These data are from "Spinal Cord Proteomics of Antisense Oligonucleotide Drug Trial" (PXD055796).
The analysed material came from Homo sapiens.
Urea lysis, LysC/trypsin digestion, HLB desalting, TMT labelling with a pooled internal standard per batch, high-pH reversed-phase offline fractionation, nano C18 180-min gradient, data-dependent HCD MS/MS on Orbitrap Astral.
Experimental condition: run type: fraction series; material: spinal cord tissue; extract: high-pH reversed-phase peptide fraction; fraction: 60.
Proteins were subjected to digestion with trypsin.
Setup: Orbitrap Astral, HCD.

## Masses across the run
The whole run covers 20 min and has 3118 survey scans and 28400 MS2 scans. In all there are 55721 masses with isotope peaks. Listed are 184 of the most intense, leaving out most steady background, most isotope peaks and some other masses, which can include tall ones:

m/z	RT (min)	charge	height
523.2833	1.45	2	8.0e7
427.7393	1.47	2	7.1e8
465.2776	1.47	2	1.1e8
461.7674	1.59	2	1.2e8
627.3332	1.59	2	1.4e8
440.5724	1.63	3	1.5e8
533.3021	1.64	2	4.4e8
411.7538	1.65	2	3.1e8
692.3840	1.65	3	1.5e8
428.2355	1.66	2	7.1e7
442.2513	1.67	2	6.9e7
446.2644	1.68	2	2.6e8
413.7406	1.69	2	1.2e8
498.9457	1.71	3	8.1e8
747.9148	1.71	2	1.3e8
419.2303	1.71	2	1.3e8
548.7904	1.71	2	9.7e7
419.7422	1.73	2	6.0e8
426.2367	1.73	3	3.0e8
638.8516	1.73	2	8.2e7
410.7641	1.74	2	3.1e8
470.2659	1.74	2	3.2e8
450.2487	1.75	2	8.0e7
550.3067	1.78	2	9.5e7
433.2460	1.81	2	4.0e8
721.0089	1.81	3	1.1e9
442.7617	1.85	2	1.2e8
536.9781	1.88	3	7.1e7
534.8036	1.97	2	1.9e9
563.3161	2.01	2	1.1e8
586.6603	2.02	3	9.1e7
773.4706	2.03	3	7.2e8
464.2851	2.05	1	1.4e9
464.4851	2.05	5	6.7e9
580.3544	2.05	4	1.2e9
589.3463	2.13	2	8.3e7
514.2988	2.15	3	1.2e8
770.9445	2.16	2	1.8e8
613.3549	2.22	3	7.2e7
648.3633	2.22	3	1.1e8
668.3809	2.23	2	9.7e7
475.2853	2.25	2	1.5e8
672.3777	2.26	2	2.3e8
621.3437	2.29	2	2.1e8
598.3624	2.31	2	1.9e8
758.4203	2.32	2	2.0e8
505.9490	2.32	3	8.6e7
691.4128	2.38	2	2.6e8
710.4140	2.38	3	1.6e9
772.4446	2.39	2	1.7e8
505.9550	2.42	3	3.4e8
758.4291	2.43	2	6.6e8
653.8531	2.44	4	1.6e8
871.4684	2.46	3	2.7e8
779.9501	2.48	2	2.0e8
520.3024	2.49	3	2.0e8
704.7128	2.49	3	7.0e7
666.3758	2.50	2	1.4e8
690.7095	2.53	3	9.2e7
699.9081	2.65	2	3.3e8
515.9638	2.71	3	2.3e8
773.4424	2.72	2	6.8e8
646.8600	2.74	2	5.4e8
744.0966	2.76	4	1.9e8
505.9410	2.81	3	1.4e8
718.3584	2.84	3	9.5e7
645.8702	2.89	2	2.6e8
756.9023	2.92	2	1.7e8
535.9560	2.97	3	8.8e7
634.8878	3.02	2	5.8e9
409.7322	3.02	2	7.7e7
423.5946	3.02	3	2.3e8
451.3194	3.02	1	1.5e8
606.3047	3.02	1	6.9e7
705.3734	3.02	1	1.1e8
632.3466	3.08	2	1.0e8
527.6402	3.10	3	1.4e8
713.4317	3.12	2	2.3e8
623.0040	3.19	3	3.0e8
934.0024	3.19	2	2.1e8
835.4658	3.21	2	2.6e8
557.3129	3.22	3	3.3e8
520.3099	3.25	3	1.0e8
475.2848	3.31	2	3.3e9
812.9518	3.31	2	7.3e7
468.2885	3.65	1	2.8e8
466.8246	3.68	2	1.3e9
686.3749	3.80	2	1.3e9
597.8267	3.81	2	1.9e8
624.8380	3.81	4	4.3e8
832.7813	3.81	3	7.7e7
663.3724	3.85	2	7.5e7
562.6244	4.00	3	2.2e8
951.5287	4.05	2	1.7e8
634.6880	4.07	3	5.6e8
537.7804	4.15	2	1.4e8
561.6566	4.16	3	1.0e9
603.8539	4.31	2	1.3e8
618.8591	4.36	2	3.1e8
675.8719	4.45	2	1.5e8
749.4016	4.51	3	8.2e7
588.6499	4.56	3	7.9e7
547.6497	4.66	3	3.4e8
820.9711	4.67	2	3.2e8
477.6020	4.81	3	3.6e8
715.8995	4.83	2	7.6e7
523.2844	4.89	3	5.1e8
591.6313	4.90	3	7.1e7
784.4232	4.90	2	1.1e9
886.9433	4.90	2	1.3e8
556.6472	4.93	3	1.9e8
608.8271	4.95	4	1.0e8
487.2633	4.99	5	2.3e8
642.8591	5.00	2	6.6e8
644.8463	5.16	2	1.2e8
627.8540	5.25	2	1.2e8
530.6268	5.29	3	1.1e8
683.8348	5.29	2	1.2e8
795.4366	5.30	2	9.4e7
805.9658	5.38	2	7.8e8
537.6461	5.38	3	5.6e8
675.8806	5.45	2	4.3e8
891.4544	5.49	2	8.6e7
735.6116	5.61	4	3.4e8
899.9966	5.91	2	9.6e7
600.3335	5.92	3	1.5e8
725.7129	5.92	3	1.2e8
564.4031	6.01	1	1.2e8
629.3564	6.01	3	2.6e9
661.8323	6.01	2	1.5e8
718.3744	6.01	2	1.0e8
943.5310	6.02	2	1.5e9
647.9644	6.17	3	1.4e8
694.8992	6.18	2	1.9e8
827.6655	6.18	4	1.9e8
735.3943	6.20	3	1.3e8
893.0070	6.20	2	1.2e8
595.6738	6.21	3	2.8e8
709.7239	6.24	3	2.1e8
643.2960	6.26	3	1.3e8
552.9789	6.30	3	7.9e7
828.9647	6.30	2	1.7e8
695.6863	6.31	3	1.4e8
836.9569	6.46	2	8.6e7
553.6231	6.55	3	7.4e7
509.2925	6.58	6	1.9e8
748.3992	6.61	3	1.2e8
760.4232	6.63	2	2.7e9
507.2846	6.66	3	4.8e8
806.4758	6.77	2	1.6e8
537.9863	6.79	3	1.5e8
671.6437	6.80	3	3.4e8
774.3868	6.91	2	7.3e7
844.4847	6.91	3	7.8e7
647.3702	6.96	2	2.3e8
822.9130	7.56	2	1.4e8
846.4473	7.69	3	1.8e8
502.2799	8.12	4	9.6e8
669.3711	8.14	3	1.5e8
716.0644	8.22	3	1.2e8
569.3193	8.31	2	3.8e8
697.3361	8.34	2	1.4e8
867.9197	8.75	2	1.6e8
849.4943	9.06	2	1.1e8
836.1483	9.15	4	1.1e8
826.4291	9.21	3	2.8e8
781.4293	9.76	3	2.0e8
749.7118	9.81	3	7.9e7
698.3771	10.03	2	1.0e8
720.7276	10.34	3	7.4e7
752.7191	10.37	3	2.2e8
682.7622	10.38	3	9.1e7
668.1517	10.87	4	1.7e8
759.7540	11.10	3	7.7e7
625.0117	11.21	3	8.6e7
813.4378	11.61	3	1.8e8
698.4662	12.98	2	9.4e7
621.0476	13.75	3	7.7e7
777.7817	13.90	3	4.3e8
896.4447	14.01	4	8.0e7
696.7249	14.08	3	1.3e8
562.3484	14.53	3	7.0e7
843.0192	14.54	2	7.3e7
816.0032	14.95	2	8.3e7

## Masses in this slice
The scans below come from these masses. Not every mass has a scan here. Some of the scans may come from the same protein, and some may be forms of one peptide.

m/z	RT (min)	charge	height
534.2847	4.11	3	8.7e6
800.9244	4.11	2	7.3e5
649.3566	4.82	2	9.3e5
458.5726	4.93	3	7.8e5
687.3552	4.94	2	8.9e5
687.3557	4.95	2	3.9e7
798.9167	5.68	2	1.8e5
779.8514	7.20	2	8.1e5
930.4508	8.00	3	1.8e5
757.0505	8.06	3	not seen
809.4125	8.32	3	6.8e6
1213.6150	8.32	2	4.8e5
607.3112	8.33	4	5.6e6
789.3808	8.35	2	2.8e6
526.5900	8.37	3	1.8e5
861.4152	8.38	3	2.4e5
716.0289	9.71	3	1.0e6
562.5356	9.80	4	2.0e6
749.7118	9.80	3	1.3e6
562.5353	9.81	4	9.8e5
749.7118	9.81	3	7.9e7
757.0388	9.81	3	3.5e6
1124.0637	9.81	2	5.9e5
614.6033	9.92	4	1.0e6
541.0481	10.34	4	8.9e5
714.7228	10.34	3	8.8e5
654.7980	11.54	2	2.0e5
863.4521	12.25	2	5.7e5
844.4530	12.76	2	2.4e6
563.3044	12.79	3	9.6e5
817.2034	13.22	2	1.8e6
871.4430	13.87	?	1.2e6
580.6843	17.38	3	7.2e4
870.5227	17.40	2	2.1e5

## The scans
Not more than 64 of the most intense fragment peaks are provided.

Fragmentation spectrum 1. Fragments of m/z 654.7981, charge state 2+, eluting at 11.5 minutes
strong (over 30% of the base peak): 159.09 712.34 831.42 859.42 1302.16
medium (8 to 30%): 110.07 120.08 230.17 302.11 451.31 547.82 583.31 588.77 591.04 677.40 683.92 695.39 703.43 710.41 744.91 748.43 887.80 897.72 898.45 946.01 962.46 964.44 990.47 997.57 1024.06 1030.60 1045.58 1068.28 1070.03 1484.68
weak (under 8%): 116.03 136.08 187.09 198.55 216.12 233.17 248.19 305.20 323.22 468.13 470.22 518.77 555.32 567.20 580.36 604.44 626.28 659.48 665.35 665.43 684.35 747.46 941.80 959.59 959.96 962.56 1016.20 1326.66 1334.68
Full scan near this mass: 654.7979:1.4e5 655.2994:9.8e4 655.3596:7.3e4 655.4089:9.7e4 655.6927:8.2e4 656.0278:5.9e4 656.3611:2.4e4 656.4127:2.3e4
Assignment: [+304.2071]-DYEFMWN
Posterior probability: 0.80
Close rivals: something unlisted, probability 0.20
From: Creatine kinase B-type (CKB, P12277), if the peptide is right
Ion assignments: Imm-W at 159.09, b4 at 859.42, b3 at 712.34, a4 at 831.42, y2-NH3 at 302.11, b2 at 583.31, b5 at 990.47, Imm-F at 120.08, a5 at 962.46, a3 at 684.35, y1-NH3 at 116.03, Imm-Y at 136.08

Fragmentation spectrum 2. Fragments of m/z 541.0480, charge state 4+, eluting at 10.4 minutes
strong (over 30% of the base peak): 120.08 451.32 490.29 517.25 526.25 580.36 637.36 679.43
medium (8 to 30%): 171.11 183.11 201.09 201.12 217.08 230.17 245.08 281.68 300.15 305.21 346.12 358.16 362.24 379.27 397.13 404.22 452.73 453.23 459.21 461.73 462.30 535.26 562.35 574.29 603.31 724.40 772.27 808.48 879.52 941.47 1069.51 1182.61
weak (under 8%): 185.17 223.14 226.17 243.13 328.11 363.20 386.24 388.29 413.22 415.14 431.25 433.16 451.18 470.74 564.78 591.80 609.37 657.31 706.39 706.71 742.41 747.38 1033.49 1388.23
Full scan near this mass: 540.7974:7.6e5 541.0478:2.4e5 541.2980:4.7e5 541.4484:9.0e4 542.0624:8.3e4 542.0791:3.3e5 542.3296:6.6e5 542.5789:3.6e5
Assignment: [+304.2071]-GQFSTDELVAEVEK[+304.2071] picked at isotope +1
Posterior probability: 0.99
From: Clathrin heavy chain 1 (CLTC, Q00610) (or a close relative)
Ion assignments: y1 at 451.32, y2 at 580.36, Imm-F at 120.08, b2 at 490.29, b3 at 637.36, y3 at 679.43, whole tag at 305.21, DE internal at 245.08, b7 at 1069.51, b1 at 362.24, y2-H2O at 562.35, AE internal at 201.09, b8 at 1182.61, b4 at 724.40, y5 at 879.52, VAE internal at 300.15, TD internal at 217.08, TDE internal at 346.12, y2-H2O^2 at 281.68, y4 at 808.48, TDEL internal at 459.21, DEL internal at 358.16, VA internal at 171.11, a2 at 462.30, a3 at 609.37, b4-H2O at 706.39, EL internal at 243.13, STDE internal at 433.16, FSTD internal at 451.18, y1^2 at 226.17, y5-H2O^2 at 431.25, TDE-H2O internal at 328.11

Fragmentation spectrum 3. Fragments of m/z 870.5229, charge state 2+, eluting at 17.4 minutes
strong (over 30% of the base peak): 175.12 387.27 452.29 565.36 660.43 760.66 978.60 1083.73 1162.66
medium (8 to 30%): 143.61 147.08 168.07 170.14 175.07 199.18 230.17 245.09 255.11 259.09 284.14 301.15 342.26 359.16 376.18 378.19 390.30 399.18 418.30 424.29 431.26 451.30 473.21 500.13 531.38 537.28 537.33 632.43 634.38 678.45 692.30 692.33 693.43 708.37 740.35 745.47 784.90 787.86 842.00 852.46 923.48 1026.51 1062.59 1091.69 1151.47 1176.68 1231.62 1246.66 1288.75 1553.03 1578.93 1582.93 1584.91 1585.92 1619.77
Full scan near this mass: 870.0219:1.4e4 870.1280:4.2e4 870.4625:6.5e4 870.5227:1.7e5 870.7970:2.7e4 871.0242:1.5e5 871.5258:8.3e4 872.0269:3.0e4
Assignment: [+304.2071]-FLLSNVLFDVLR
Posterior probability: 0.99
From: E3 ubiquitin-protein ligase RNF123 (RNF123, Q5XPI4)
Ion assignments: b1 at 452.29, b2 at 565.36, b6 at 978.60, y1 at 175.12, y3 at 387.27, b3-H2O at 660.43, y11 at 1288.75, LFD internal at 376.18, y9 at 1062.59, a1 at 424.29, y7^2 at 431.26, b3 at 678.45, SNV internal at 301.15, b7 at 1091.69

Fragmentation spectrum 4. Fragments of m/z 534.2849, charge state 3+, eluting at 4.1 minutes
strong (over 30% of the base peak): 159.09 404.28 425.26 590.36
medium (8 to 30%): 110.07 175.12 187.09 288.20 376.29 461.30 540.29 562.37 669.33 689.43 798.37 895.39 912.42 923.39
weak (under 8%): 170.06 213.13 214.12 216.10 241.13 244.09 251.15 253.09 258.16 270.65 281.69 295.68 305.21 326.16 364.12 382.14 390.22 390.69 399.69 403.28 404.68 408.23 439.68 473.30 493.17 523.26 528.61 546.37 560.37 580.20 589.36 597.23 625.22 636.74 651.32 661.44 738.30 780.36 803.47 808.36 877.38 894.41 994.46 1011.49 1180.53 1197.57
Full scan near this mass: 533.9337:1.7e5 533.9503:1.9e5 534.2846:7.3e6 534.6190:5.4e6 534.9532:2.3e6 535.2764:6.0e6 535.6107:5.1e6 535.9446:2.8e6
Assignment: [+304.2071]-VWVNEEDHLR
Posterior probability: 0.99
From: Creatine kinase B-type (CKB, P12277) (or a close relative)
Ion assignments: b1 at 404.28, b2 at 590.36, y3 at 425.26, Imm-W at 159.09, y7 at 912.42, y1 at 175.12, y5 at 669.33, a1 at 376.29, y4 at 540.29, b3 at 689.43, y6 at 798.37, Imm-H at 110.07, y7-NH3 at 895.39, a2 at 562.37, y2 at 288.20, whole tag at 305.21, y5-H2O^2 at 326.16, b4 at 803.47, y5-H2O at 651.32, y6-H2O at 780.36, y3^2 at 213.13, y8 at 1011.49, y6-H2O^2 at 390.69, y3-NH3 at 408.23, NE internal at 244.09, DH internal at 253.09, y4^2 at 270.65, a3 at 661.44, y8-NH3 at 994.46, y9 at 1197.57, NE-CO internal at 216.10, HL internal at 251.15, y4-NH3 at 523.26, y7-H2O at 894.41, precursor-NH3^3 at 528.61, EDH internal at 382.14, y6^2 at 399.69, EDH-H2O internal at 364.12, VN internal at 214.12, y9-NH3 at 1180.53

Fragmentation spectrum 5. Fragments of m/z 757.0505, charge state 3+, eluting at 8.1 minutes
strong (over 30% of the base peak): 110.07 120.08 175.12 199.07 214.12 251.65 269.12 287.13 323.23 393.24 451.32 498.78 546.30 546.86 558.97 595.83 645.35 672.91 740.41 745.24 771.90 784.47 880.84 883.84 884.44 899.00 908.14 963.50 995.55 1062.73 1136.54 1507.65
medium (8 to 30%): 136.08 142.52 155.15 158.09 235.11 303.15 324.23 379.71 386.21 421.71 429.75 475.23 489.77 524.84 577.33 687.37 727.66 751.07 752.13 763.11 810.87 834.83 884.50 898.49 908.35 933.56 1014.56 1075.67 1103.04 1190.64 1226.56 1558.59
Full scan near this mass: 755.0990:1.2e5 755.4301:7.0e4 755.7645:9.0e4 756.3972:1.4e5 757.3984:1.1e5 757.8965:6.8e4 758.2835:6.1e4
Assignment: [+304.2071]-GTGGVDTAAVGGVFDVSNADR
Posterior probability: 0.90
From: Creatine kinase B-type (CKB, P12277)
Ion assignments: y11 at 1136.54, b8 at 963.50, Imm-F at 120.08, y1 at 175.12, y4 at 475.23, b11 at 1190.64, y1-NH3 at 158.09, b4 at 577.33

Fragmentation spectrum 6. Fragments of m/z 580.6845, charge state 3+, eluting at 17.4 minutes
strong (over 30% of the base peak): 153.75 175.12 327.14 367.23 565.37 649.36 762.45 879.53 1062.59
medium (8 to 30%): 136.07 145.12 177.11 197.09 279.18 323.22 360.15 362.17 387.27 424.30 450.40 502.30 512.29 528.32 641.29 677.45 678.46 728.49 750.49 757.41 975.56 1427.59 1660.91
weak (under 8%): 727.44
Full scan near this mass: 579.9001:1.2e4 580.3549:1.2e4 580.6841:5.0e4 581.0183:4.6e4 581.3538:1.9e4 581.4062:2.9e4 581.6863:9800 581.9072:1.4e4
The same neutral mass as scan 3, at another charge and at about the same time. Shared peaks include scan 3's b2, b3, y1, y3 and y9.
Assignment: [+304.2071]-FLLSNVLFDVLR
Posterior probability: 0.99
From: E3 ubiquitin-protein ligase RNF123 (RNF123, Q5XPI4)
Ion assignments: b2 at 565.37, y6 at 762.45, y5 at 649.36, b5 at 879.53, y1 at 175.12, y9 at 1062.59, y3 at 387.27, b3 at 678.46, FDV internal at 362.17, y8 at 975.56, y4 at 502.30

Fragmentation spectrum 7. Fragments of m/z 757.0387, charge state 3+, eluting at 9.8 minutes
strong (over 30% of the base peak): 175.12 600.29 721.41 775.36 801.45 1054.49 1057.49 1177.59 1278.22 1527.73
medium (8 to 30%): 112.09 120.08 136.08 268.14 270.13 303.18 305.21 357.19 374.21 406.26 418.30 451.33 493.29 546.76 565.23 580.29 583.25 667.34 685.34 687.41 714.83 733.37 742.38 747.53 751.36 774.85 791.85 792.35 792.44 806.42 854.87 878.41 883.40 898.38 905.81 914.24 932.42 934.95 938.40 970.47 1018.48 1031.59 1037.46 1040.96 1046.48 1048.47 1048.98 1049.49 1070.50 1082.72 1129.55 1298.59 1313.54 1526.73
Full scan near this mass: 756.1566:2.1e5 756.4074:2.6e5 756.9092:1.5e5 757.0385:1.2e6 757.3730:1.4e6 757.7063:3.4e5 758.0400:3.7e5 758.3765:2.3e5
Assignment: [+304.2071]-TSIDAYDNFDNISLAQR + a sodium ion in place of a proton (+21.982 Da) (site open)
Posterior probability: 0.90
From: Clathrin heavy chain 1 (CLTC, Q00610)
Ion assignments: y1 at 175.12, y7 at 801.45, y10^2 at 600.29, b4 at 721.41, y13^2 at 774.85, Imm-Y at 136.08, b2 at 493.29, Imm-R-NH3 at 112.09, y16^2 at 932.42, b1 at 406.26, precursor-NH3^3 at 751.36, Imm-F at 120.08, b5 at 792.44, y3-NH3 at 357.19, y3 at 374.21, whole tag at 305.21, y2 at 303.18, y6 at 687.41

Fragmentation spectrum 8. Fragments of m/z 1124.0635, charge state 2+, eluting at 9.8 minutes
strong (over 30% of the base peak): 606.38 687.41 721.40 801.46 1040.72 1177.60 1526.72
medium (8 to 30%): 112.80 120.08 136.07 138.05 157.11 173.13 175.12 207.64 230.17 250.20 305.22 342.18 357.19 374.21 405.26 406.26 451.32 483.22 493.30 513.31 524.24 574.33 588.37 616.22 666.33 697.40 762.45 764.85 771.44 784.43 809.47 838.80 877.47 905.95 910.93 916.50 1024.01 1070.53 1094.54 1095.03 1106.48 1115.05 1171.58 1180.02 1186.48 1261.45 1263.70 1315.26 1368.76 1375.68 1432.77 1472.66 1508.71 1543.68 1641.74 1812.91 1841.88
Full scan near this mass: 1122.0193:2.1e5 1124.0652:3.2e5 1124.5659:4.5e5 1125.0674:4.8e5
Against scan 7, this peptide measures about 21.98 Da lighter. Recurring here: that scan's b1, b2, b4, y1, y3, y6 and y7.
Assignment: [+304.2071]-TSIDAYDNFDNISLAQR
Posterior probability: 0.99
From: Clathrin heavy chain 1 (CLTC, Q00610)
Ion assignments: y10 at 1177.60, y13 at 1526.72, b4 at 721.40, y7 at 801.46, y6 at 687.41, b3 at 606.38, precursor-H2O^2 at 1115.05, y5 at 574.33, b7 at 1070.53, b2 at 493.30, b1 at 406.26, y3 at 374.21, y16 at 1841.88, y3-NH3 at 357.19, whole tag at 305.22, Imm-Y at 136.07, y7-NH3 at 784.43, y13-H2O at 1508.71, Imm-F at 120.08, y14 at 1641.74, y8 at 916.50, y1 at 175.12, b11-NH3 at 1543.68, y1-H2O at 157.11, b3-H2O at 588.37

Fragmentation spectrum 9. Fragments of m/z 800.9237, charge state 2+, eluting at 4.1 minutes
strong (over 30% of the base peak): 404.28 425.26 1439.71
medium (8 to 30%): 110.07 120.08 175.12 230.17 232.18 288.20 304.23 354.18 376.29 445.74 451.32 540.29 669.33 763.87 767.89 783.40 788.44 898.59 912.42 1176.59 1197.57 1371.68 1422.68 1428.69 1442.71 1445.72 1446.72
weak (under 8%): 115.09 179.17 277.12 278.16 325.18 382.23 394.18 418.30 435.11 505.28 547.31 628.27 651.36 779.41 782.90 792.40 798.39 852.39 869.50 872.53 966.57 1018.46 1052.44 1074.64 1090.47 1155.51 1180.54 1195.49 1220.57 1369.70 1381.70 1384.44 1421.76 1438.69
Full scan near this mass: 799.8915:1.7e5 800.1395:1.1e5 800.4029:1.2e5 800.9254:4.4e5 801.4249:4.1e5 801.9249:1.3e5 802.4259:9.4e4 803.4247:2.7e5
The same neutral mass as scan 4, at another charge and at about the same time. Shared peaks include that scan's y1, y2, y3, y4, y5, y6, y7 and y9.
Assignment: [+304.2071]-VWVNEEDHLR
Posterior probability: 0.99
From: Creatine kinase B-type (CKB, P12277) (or a close relative)
Ion assignments: y3 at 425.26, b1 at 404.28, y1 at 175.12, a1 at 376.29, y5 at 669.33, Imm-H at 110.07, y9 at 1197.57, y7 at 912.42, y4 at 540.29, b7 at 1176.59, y2 at 288.20, y6 at 798.39, precursor-NH3^2 at 792.40, y9-NH3 at 1180.54

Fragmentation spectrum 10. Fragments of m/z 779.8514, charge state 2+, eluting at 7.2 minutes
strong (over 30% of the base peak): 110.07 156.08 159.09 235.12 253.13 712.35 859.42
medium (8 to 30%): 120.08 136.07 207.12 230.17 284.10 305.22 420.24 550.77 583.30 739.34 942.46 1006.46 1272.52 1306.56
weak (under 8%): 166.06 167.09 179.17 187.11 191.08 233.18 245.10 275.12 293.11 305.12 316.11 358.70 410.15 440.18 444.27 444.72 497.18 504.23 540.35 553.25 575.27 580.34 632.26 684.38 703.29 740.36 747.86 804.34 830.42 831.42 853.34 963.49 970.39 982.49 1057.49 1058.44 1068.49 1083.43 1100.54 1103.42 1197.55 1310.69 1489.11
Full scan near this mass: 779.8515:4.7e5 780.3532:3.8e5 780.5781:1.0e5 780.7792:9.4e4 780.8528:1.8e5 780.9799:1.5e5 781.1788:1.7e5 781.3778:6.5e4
Assignment: [+304.2071]-DYEFM[+15.9949]WNPH
Posterior probability: 0.99
From: Creatine kinase B-type (CKB, P12277)
Ion assignments: y2-H2O at 235.12, y1 at 156.08, y2 at 253.13, b3 at 712.35, b4 at 859.42, Imm-W at 159.09, Imm-H at 110.07, b5 at 1006.46, Imm-F at 120.08, b5-CH4SO at 942.46, b1 at 420.24, b2 at 583.30, Imm-Y at 136.07, whole tag at 305.22, b7 at 1306.56, a4 at 831.42, precursor-CH4SO^2 at 747.86, YE internal at 293.11, y4 at 553.25, YEF internal at 440.18

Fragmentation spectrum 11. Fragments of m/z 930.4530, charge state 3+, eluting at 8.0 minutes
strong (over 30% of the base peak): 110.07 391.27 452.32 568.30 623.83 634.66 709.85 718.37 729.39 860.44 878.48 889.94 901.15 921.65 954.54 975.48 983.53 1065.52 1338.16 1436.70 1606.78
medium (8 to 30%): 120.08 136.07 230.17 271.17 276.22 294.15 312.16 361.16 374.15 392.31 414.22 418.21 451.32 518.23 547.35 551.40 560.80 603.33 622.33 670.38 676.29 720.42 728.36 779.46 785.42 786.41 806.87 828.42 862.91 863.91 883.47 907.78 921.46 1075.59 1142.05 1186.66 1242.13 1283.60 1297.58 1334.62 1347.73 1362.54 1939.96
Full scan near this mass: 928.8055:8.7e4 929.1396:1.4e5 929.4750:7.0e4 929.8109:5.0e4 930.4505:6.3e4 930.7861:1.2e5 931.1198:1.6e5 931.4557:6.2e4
Assignment: [+304.2071]-NYFGPVHSM[+15.9949]EELPGYEETLTR
Posterior probability: 0.90
From: E3 ubiquitin-protein ligase RNF123 (RNF123, Q5XPI4)
Ion assignments: y9 at 1065.52, Imm-H at 110.07, b3 at 729.39, a1 at 391.27, y12 at 1436.70, y12-H2O^2 at 709.85, b4 at 786.41, y17-CH4SO at 1939.96, b5 at 883.47, b12^2 at 862.91, Imm-Y at 136.07, Imm-F at 120.08

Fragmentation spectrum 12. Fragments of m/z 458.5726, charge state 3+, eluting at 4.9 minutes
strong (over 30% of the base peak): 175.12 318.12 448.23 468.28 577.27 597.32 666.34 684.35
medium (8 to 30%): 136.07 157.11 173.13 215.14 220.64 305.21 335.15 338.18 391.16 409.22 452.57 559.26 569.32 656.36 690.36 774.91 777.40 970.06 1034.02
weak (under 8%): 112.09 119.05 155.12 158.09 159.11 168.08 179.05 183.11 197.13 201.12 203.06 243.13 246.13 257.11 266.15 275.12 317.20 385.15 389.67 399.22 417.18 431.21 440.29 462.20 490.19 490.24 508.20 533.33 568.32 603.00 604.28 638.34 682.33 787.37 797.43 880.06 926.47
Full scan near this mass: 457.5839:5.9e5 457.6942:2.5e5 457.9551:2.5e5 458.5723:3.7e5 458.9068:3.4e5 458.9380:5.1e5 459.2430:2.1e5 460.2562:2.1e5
Assignment: [+304.2071]-YESLELC[+57.0215]R
Posterior probability: 0.99
From: Clathrin heavy chain 1 (CLTC, Q00610)
Ion assignments: y4 at 577.27, b3 at 684.35, b2 at 597.32, b1 at 468.28, y3 at 448.23, b3-H2O at 666.34, y1 at 175.12, y2-NH3 at 318.12, y4-H2O at 559.26, a3 at 656.36, y5 at 690.36, SL-CO internal at 173.13, y2 at 335.15, whole tag at 305.21, precursor-H2O^3 at 452.57, Imm-Y at 136.07, LE-CO internal at 215.14, a2 at 569.32, y1-H2O at 157.11, Imm-R-NH3 at 112.09, y1-NH3 at 158.09, SL internal at 201.12, y3-NH3 at 431.21, LE internal at 243.13, b4 at 797.43, y2^2 at 168.08, SL-H2O internal at 183.11, b5 at 926.47

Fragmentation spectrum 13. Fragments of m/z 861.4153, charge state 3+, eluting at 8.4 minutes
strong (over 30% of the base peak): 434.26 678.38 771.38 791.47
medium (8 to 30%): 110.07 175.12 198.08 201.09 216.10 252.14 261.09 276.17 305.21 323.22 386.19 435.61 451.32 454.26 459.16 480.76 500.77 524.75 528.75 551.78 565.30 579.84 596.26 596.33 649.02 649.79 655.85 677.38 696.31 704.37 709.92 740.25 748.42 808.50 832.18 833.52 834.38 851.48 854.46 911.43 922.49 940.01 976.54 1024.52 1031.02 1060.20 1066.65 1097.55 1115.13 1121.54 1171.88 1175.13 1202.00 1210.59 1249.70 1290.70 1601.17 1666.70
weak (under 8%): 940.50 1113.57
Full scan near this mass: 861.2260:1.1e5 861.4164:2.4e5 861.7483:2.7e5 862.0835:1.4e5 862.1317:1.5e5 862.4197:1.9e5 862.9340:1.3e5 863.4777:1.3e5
Assignment: [+304.2071]-EMLIC[+57.0215]TN[+0.9840]MEDLREQTHTR
Posterior probability: 0.40
Close rivals: [+304.2071]-EMLIC[+57.0215]TNMEDLREQ[+0.9840]THTR, probability 0.20; something unlisted, probability 0.40
From: Septin-10 (SEPTIN10, Q9P0V9), if the peptide is right
Ion assignments for the first candidate: b3 at 678.38, b4 at 791.47, y6 at 771.38, b1 at 434.26, y1 at 175.12, b2 at 565.30, y6^2 at 386.19, Imm-H at 110.07, y2 at 276.17, whole tag at 305.21

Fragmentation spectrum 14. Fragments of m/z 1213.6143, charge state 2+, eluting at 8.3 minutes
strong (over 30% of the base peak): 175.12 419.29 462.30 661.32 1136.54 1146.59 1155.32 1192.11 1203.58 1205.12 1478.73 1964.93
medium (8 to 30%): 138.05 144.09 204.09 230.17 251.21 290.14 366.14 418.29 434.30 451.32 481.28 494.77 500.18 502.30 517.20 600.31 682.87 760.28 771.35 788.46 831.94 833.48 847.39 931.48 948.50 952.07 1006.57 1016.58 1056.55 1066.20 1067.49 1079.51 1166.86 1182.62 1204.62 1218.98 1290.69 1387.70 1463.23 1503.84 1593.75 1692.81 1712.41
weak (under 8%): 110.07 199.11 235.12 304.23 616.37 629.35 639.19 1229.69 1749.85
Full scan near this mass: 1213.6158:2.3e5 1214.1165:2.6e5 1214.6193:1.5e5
Assignment: [+304.2071]-R[+0.9840]GTGGVDTAAVGGVFDVSNADR
Posterior probability: 0.40
Close rivals: something unlisted, probability 0.60
From: Creatine kinase B-type (CKB, P12277), if the peptide is right
Ion assignments: y11 at 1136.54, y6 at 661.32, y15 at 1478.73, b1 at 462.30, precursor-NH3^2 at 1205.12, y1 at 175.12, y21 at 1964.93, b7 at 948.50, b11 at 1290.69, precursor-H2O^2 at 1204.62, b7-NH3 at 931.48, y10 at 1079.51, y16 at 1593.75, y2 at 290.14, y17 at 1692.81, b2-NH3 at 502.30, a1 at 434.30, b6 at 833.48, b13-NH3 at 1387.70, y18 at 1749.85

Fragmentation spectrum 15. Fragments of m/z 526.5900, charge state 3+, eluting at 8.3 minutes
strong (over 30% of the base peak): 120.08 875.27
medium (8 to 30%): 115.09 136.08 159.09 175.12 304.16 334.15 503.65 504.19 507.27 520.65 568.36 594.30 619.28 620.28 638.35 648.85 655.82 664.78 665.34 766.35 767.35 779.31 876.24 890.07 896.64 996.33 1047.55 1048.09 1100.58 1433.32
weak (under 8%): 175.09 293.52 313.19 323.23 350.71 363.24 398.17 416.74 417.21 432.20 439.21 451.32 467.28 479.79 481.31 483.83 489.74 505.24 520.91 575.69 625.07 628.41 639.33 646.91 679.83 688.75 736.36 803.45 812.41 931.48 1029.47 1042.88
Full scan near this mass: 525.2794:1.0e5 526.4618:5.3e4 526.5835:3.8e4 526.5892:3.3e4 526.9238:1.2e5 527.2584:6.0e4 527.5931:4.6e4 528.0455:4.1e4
Assignment: [+304.2071]-SDSAFFWEER
Posterior probability: 0.99
From: Rho-associated protein kinase 1 (ROCK1, Q13464) (or a close relative)
Ion assignments: Imm-F at 120.08, b4 at 665.34, y2 at 304.16, y4 at 619.28, b2 at 507.27, y5 at 766.35, Imm-W at 159.09, b3 at 594.30, y1 at 175.12, b5 at 812.41, precursor-NH3^3 at 520.91

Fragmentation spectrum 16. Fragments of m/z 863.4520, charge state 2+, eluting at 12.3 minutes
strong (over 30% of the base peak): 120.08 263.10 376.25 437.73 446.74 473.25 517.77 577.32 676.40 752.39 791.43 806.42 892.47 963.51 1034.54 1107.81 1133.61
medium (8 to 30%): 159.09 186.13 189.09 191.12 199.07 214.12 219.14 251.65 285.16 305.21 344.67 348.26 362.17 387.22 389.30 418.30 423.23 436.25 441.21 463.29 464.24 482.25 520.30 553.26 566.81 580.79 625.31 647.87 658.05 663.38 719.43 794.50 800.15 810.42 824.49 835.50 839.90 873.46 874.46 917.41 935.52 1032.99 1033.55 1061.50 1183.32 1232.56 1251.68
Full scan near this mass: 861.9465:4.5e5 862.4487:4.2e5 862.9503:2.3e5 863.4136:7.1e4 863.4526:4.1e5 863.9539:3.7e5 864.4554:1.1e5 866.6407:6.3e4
Assignment: [+304.2071]-GTGGVDTAAVGGVFDV
Posterior probability: 0.99
From: Creatine kinase B-type (CKB, P12277)
Ion assignments: b6 at 791.43, Imm-F at 120.08, b9 at 1034.54, b10 at 1133.61, b8 at 963.51, b5 at 676.40, b4 at 577.32, b7 at 892.47, b7-H2O at 874.46, GGV internal at 214.12, b3 at 520.30, whole tag at 305.21, b2 at 463.29, a8 at 935.52, y3-H2O at 362.17, AVGG internal at 285.16

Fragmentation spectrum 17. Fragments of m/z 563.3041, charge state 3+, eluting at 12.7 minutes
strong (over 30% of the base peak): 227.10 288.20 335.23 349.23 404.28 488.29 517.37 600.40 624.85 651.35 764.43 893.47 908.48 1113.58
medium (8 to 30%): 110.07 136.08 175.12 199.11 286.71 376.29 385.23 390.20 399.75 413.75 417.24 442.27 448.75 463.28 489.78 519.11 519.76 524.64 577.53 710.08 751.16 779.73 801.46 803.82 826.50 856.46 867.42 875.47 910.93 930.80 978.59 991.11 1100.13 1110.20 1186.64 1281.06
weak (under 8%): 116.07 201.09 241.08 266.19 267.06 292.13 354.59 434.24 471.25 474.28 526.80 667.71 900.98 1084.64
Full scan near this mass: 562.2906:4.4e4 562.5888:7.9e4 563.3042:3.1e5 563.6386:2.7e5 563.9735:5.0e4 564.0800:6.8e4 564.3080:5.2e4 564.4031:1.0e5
Assignment: [+304.2071]-VLT[+79.9663]PELYAELR
Posterior probability: 0.99
From: Creatine kinase B-type (CKB, P12277)
Ion assignments: y5 at 651.35, y6 at 764.43, y2 at 288.20, b3-H3PO4 at 600.40, b1 at 404.28, y7 at 893.47, b2 at 517.37, y4 at 488.29, PE internal at 227.10, Imm-Y at 136.08, y3 at 417.24, b5-H3PO4 at 826.50, y7-H2O at 875.47, PE-CO internal at 199.11, y10-H3PO4 at 1186.64, a1 at 376.29, y1 at 175.12, y4-NH3 at 471.25, AE internal at 201.09

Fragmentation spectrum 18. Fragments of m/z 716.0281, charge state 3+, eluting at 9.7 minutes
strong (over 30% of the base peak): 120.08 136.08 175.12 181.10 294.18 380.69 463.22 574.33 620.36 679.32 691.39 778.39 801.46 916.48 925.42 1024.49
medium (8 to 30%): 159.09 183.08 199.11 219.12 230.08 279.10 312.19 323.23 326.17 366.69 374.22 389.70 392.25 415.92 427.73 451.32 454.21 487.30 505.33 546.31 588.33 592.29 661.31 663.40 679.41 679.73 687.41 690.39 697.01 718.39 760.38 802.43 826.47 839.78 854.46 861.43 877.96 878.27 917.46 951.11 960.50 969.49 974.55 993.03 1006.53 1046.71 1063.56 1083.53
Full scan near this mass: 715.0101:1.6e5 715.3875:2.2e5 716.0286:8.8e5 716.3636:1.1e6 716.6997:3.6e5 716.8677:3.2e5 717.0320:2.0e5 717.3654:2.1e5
Relative to scan 8, the neutral mass is about 101.05 Da lighter. The peaks in common include scan 8's y1, y3, y5, y6, y7 and y8. Moved by the same mass: that scan's b2 to 392.25 (b1 here), b3 to 505.33 (b2 here), b4 to 620.36 (b3 here), b7 to 969.49 (b6 here).
Assignment: [+304.2071]-SIDAYDNFDNISLAQR
Posterior probability: 0.99
From: Clathrin heavy chain 1 (CLTC, Q00610)
Ion assignments: b3 at 620.36, Imm-Y at 136.08, b4 at 691.39, IDAY internal at 463.22, y5 at 574.33, Imm-F at 120.08, y8 at 916.48, y7 at 801.46, y1 at 175.12, b1 at 392.25, b6 at 969.49, y6 at 687.41, b5 at 854.46, b7 at 1083.53, y4 at 487.30, y3 at 374.22, a4 at 663.40, y9 at 1063.56, b2 at 505.33

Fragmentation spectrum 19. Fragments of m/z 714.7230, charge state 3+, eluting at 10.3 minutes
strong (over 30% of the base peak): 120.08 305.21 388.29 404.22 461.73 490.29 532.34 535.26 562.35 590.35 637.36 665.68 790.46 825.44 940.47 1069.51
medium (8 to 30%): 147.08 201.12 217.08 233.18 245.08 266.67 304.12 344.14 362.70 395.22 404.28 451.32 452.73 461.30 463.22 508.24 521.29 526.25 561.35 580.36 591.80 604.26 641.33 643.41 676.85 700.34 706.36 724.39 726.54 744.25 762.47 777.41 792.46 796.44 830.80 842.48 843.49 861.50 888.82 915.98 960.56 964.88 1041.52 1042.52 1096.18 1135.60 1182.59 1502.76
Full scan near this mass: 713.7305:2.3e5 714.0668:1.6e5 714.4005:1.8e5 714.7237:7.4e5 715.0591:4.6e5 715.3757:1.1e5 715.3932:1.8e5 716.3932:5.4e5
Assignment: [+304.2071]-GQFSTDELVAE[-18.0106]VEK[+304.2071]
Posterior probability: 0.45
Close rivals: [+304.2071]-GQFSTDELVAEVE[-18.0106]K[+304.2071], probability 0.45
Localization is not certain.
From: Clathrin heavy chain 1 (CLTC, Q00610) (or a close relative)
Ion assignments for the first candidate: b7 at 1069.51, b3 at 637.36, whole tag at 305.21, b2 at 490.29, Imm-F at 120.08, b6 at 940.47, y2-H2O at 562.35, b5 at 825.44, y4 at 790.46, b4 at 724.39, y5 at 861.50, y1 at 451.32, y5-H2O at 843.49, y2 at 580.36, y6 at 960.56, STD internal at 304.12, b8 at 1182.59, a7 iso1 at 1042.52, a7 at 1041.52

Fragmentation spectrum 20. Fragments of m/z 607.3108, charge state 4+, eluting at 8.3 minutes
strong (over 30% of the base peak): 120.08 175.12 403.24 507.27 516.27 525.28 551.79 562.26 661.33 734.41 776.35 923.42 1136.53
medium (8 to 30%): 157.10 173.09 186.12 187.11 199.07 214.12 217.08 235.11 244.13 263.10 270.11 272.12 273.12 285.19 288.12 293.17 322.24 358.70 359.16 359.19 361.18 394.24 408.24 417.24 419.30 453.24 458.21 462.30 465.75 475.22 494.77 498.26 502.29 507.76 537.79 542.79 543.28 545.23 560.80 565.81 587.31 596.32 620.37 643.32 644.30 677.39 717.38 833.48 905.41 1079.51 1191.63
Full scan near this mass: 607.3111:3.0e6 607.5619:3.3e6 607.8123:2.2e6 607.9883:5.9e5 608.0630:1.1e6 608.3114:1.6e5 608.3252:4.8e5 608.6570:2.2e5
Against scan 5, the neutral mass is about 157.08 Da heavier. Recurring here: scan 5's y1, y4 and y11. Shifted by that mass: that scan's b4 to 734.41 (b5 here).
Assignment: [+304.2071]-R[+0.9840]GTGGVDTAAVGGVFDVSNADR
Posterior probability: 0.90
From: Creatine kinase B-type (CKB, P12277)
Ion assignments: Imm-F at 120.08, y5 at 562.26, y8 at 923.42, y6 at 661.33, y7 at 776.35, y1 at 175.12, b9-H2O^2 at 551.79, b8-H2O^2 at 516.27, b5 at 734.41, y11 at 1136.53, b8^2 at 525.28, b6 at 833.48, y4 at 475.22, b10-H2O^2 at 587.31, b10^2 at 596.32, FD internal at 263.10, b5-NH3 at 717.38, DT internal at 217.08, b6^2 at 417.24, b5-H2O^2 at 358.70, b7-H2O^2 at 465.75, GGV internal at 214.12, DTA-H2O internal at 270.11, y2-NH3 at 273.12, DTAA internal at 359.16, b9^2 at 560.80, b4 at 677.39, VS internal at 187.11, b1 at 462.30, GV internal at 157.10, DTA internal at 288.12, b10 at 1191.63, DT-H2O internal at 199.07, FD-CO internal at 235.11, y3 at 361.18, y10 at 1079.51, GVD internal at 272.12, TA internal at 173.09, b3 at 620.37, y5-NH3 at 545.23, b2-NH3 at 502.29, b6-H2O^2 at 408.24, y8-H2O at 905.41, TAA internal at 244.13, b5-NH3^2 at 359.19, y6-NH3 at 644.30, y6-H2O at 643.32

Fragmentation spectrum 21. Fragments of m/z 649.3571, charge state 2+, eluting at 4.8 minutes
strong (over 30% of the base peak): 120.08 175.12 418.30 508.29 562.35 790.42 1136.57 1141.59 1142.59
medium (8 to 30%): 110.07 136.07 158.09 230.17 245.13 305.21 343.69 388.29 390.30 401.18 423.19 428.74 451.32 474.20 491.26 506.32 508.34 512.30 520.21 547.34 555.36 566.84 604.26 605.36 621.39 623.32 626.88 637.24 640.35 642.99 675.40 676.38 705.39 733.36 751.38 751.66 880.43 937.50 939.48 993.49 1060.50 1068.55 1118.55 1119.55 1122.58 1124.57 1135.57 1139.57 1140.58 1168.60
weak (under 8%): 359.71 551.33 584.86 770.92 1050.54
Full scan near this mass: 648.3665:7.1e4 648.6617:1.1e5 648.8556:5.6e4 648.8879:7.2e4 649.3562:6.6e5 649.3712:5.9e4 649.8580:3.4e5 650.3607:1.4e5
Assignment: [+304.2071]-LEQDFVSR
Posterior probability: 0.99
From: DNA excision repair protein ERCC-1 (ERCC1, P07992)
Ion assignments: y4 at 508.29, y1 at 175.12, b4 at 790.42, Imm-F at 120.08, b1 at 418.30, b2 at 547.34, b5 at 937.50, a1 at 390.30, y6 at 751.38, whole tag at 305.21, y6-H2O at 733.36, y4-NH3 at 491.26, y7 at 880.43, y1-NH3 at 158.09, y2-NH3 at 245.13, y5 at 623.32, b3 at 675.40, precursor-H2O^2 at 640.35

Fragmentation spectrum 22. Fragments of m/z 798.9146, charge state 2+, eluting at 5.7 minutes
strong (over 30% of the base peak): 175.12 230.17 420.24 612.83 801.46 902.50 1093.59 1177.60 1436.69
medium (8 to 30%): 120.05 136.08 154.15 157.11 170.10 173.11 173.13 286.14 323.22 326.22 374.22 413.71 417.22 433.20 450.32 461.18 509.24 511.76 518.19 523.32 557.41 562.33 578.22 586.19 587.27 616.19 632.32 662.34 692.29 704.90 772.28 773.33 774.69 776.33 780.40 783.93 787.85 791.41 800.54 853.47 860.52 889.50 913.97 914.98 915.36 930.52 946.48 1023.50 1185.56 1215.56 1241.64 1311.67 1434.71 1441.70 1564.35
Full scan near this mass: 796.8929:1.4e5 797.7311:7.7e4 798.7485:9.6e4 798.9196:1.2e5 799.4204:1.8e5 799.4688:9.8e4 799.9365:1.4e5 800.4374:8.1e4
Relative to scan 18, this peptide measures about 549.25 Da lighter. Shared peaks include scan 18's y1, y3 and y7. Moved by the same mass: scan 18's b6 to 420.24 (b1 here).
Assignment: [+304.2071]-DNFDNISLAQR
Posterior probability: 0.95
From: Clathrin heavy chain 1 (CLTC, Q00610)
Ion assignments: y7 at 801.46, y1 at 175.12, y10 at 1177.60, b1 at 420.24, y3 at 374.22, b6 at 1023.50, y1-H2O at 157.11

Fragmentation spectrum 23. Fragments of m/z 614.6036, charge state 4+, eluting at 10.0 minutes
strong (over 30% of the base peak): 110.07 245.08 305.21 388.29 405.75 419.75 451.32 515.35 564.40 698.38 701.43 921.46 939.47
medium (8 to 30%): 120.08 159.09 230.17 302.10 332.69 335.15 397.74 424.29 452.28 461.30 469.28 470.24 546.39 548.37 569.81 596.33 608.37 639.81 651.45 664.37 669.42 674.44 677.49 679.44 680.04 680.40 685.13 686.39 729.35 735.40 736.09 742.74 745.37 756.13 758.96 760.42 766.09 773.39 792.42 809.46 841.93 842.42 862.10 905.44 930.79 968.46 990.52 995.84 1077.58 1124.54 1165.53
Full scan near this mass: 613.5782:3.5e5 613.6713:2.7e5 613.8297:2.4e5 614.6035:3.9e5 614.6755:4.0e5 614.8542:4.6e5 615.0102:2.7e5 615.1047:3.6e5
Assignment: [+304.2071]-PLWHVFK[+304.2071]PPPALEC[+57.0215]R
Posterior probability: 0.99
From: Rho-associated protein kinase 1 (ROCK1, Q13464)
Ion assignments: Imm-H at 110.07, y8 at 939.47, b3 at 701.43, b2 at 515.35, whole tag at 305.21, b4^2 at 419.75, y8-H2O at 921.46, Imm-W at 159.09, b5^2 at 469.28, y7 at 842.42, y9^2 at 686.39, y11^2 at 809.46, y2 at 335.15, b7^2 at 758.96, y6 at 745.37, VFK[+304.2071] internal at 679.44, y8^2 at 470.24, Imm-F at 120.08

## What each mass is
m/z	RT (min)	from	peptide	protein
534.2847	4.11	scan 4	[+304.2071]-VWVNEEDHLR	CKB (or a close relative)
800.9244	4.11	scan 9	[+304.2071]-VWVNEEDHLR	CKB (or a close relative)
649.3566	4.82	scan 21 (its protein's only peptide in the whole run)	[+304.2071]-LEQDFVSR	ERCC1 (rests on one peptide)
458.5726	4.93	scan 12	[+304.2071]-YESLELC[+57.0215]R	CLTC
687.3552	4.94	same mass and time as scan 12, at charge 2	[+304.2071]-YESLELC[+57.0215]R	CLTC
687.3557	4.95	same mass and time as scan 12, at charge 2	[+304.2071]-YESLELC[+57.0215]R	CLTC
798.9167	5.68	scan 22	[+304.2071]-DNFDNISLAQR	CLTC
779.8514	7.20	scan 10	[+304.2071]-DYEFM[+15.9949]WNPH	CKB
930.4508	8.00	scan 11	[+304.2071]-NYFGPVHSM[+15.9949]EELPGYEETLTR	RNF123
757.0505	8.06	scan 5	[+304.2071]-GTGGVDTAAVGGVFDVSNADR	CKB
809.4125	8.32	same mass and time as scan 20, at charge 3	[+304.2071]-R[+0.9840]GTGGVDTAAVGGVFDVSNADR	CKB
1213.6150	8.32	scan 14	[+304.2071]-R[+0.9840]GTGGVDTAAVGGVFDVSNADR (only a guess)	CKB, if the peptide is right
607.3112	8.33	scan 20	[+304.2071]-R[+0.9840]GTGGVDTAAVGGVFDVSNADR	CKB
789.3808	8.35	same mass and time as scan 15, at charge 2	[+304.2071]-SDSAFFWEER	ROCK1 (or a close relative)
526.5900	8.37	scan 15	[+304.2071]-SDSAFFWEER	ROCK1 (or a close relative)
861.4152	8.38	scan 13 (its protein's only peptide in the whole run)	[+304.2071]-EMLIC[+57.0215]TN[+0.9840]MEDLREQTHTR (only a guess)	SEPTIN10, if the peptide is right (rests on one peptide)
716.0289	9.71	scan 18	[+304.2071]-SIDAYDNFDNISLAQR	CLTC
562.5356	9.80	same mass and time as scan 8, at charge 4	[+304.2071]-TSIDAYDNFDNISLAQR	CLTC
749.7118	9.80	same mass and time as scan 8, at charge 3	[+304.2071]-TSIDAYDNFDNISLAQR	CLTC
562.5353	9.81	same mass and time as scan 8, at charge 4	[+304.2071]-TSIDAYDNFDNISLAQR	CLTC
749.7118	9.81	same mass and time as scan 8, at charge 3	[+304.2071]-TSIDAYDNFDNISLAQR	CLTC
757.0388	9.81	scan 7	[+304.2071]-TSIDAYDNFDNISLAQR + a sodium ion in place of a proton (+21.982 Da) (site open)	CLTC
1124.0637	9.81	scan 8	[+304.2071]-TSIDAYDNFDNISLAQR	CLTC
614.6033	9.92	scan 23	[+304.2071]-PLWHVFK[+304.2071]PPPALEC[+57.0215]R	ROCK1
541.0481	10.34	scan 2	[+304.2071]-GQFSTDELVAEVEK[+304.2071] picked at isotope +1	CLTC (or a close relative)
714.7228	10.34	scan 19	[+304.2071]-GQFSTDELVAE[-18.0106]VEK[+304.2071] (site uncertain)	CLTC (or a close relative)
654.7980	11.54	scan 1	[+304.2071]-DYEFMWN (uncertain)	CKB, if the peptide is right
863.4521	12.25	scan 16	[+304.2071]-GTGGVDTAAVGGVFDV	CKB
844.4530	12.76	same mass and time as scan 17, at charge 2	[+304.2071]-VLT[+79.9663]PELYAELR	CKB
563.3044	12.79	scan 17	[+304.2071]-VLT[+79.9663]PELYAELR	CKB
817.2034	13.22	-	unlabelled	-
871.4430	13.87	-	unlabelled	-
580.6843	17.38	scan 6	[+304.2071]-FLLSNVLFDVLR	RNF123
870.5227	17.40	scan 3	[+304.2071]-FLLSNVLFDVLR	RNF123

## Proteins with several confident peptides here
- Scans 2, 7, 8, 12, 18, 19 and 22: 5 peptides of Clathrin heavy chain 1 (CLTC, Q00610). These scans cover residues 430-437, 838-851 and 1482-1498 of its 1675 residues. 1 of the peptides could also come from a close relative.
- Scans 3, 6 and 11: 2 peptides of E3 ubiquitin-protein ligase RNF123 (RNF123, Q5XPI4). These scans cover residues 420-431 and 879-899 of its 1314 residues.
- Scans 4, 5, 9, 10, 16, 17 and 20: 6 peptides of Creatine kinase B-type (CKB, P12277). These scans cover residues 33-43, 227-236, 268-276 and 320-341 of its 381 residues. 1 of the peptides could also come from a close relative. Scans 1 and 14 may belong here too.
- Scans 15 and 23: 2 peptides of Rho-associated protein kinase 1 (ROCK1, Q13464). These scans cover residues 116-125 and 1248-1262 of its 1354 residues. 1 of the peptides could also come from a close relative.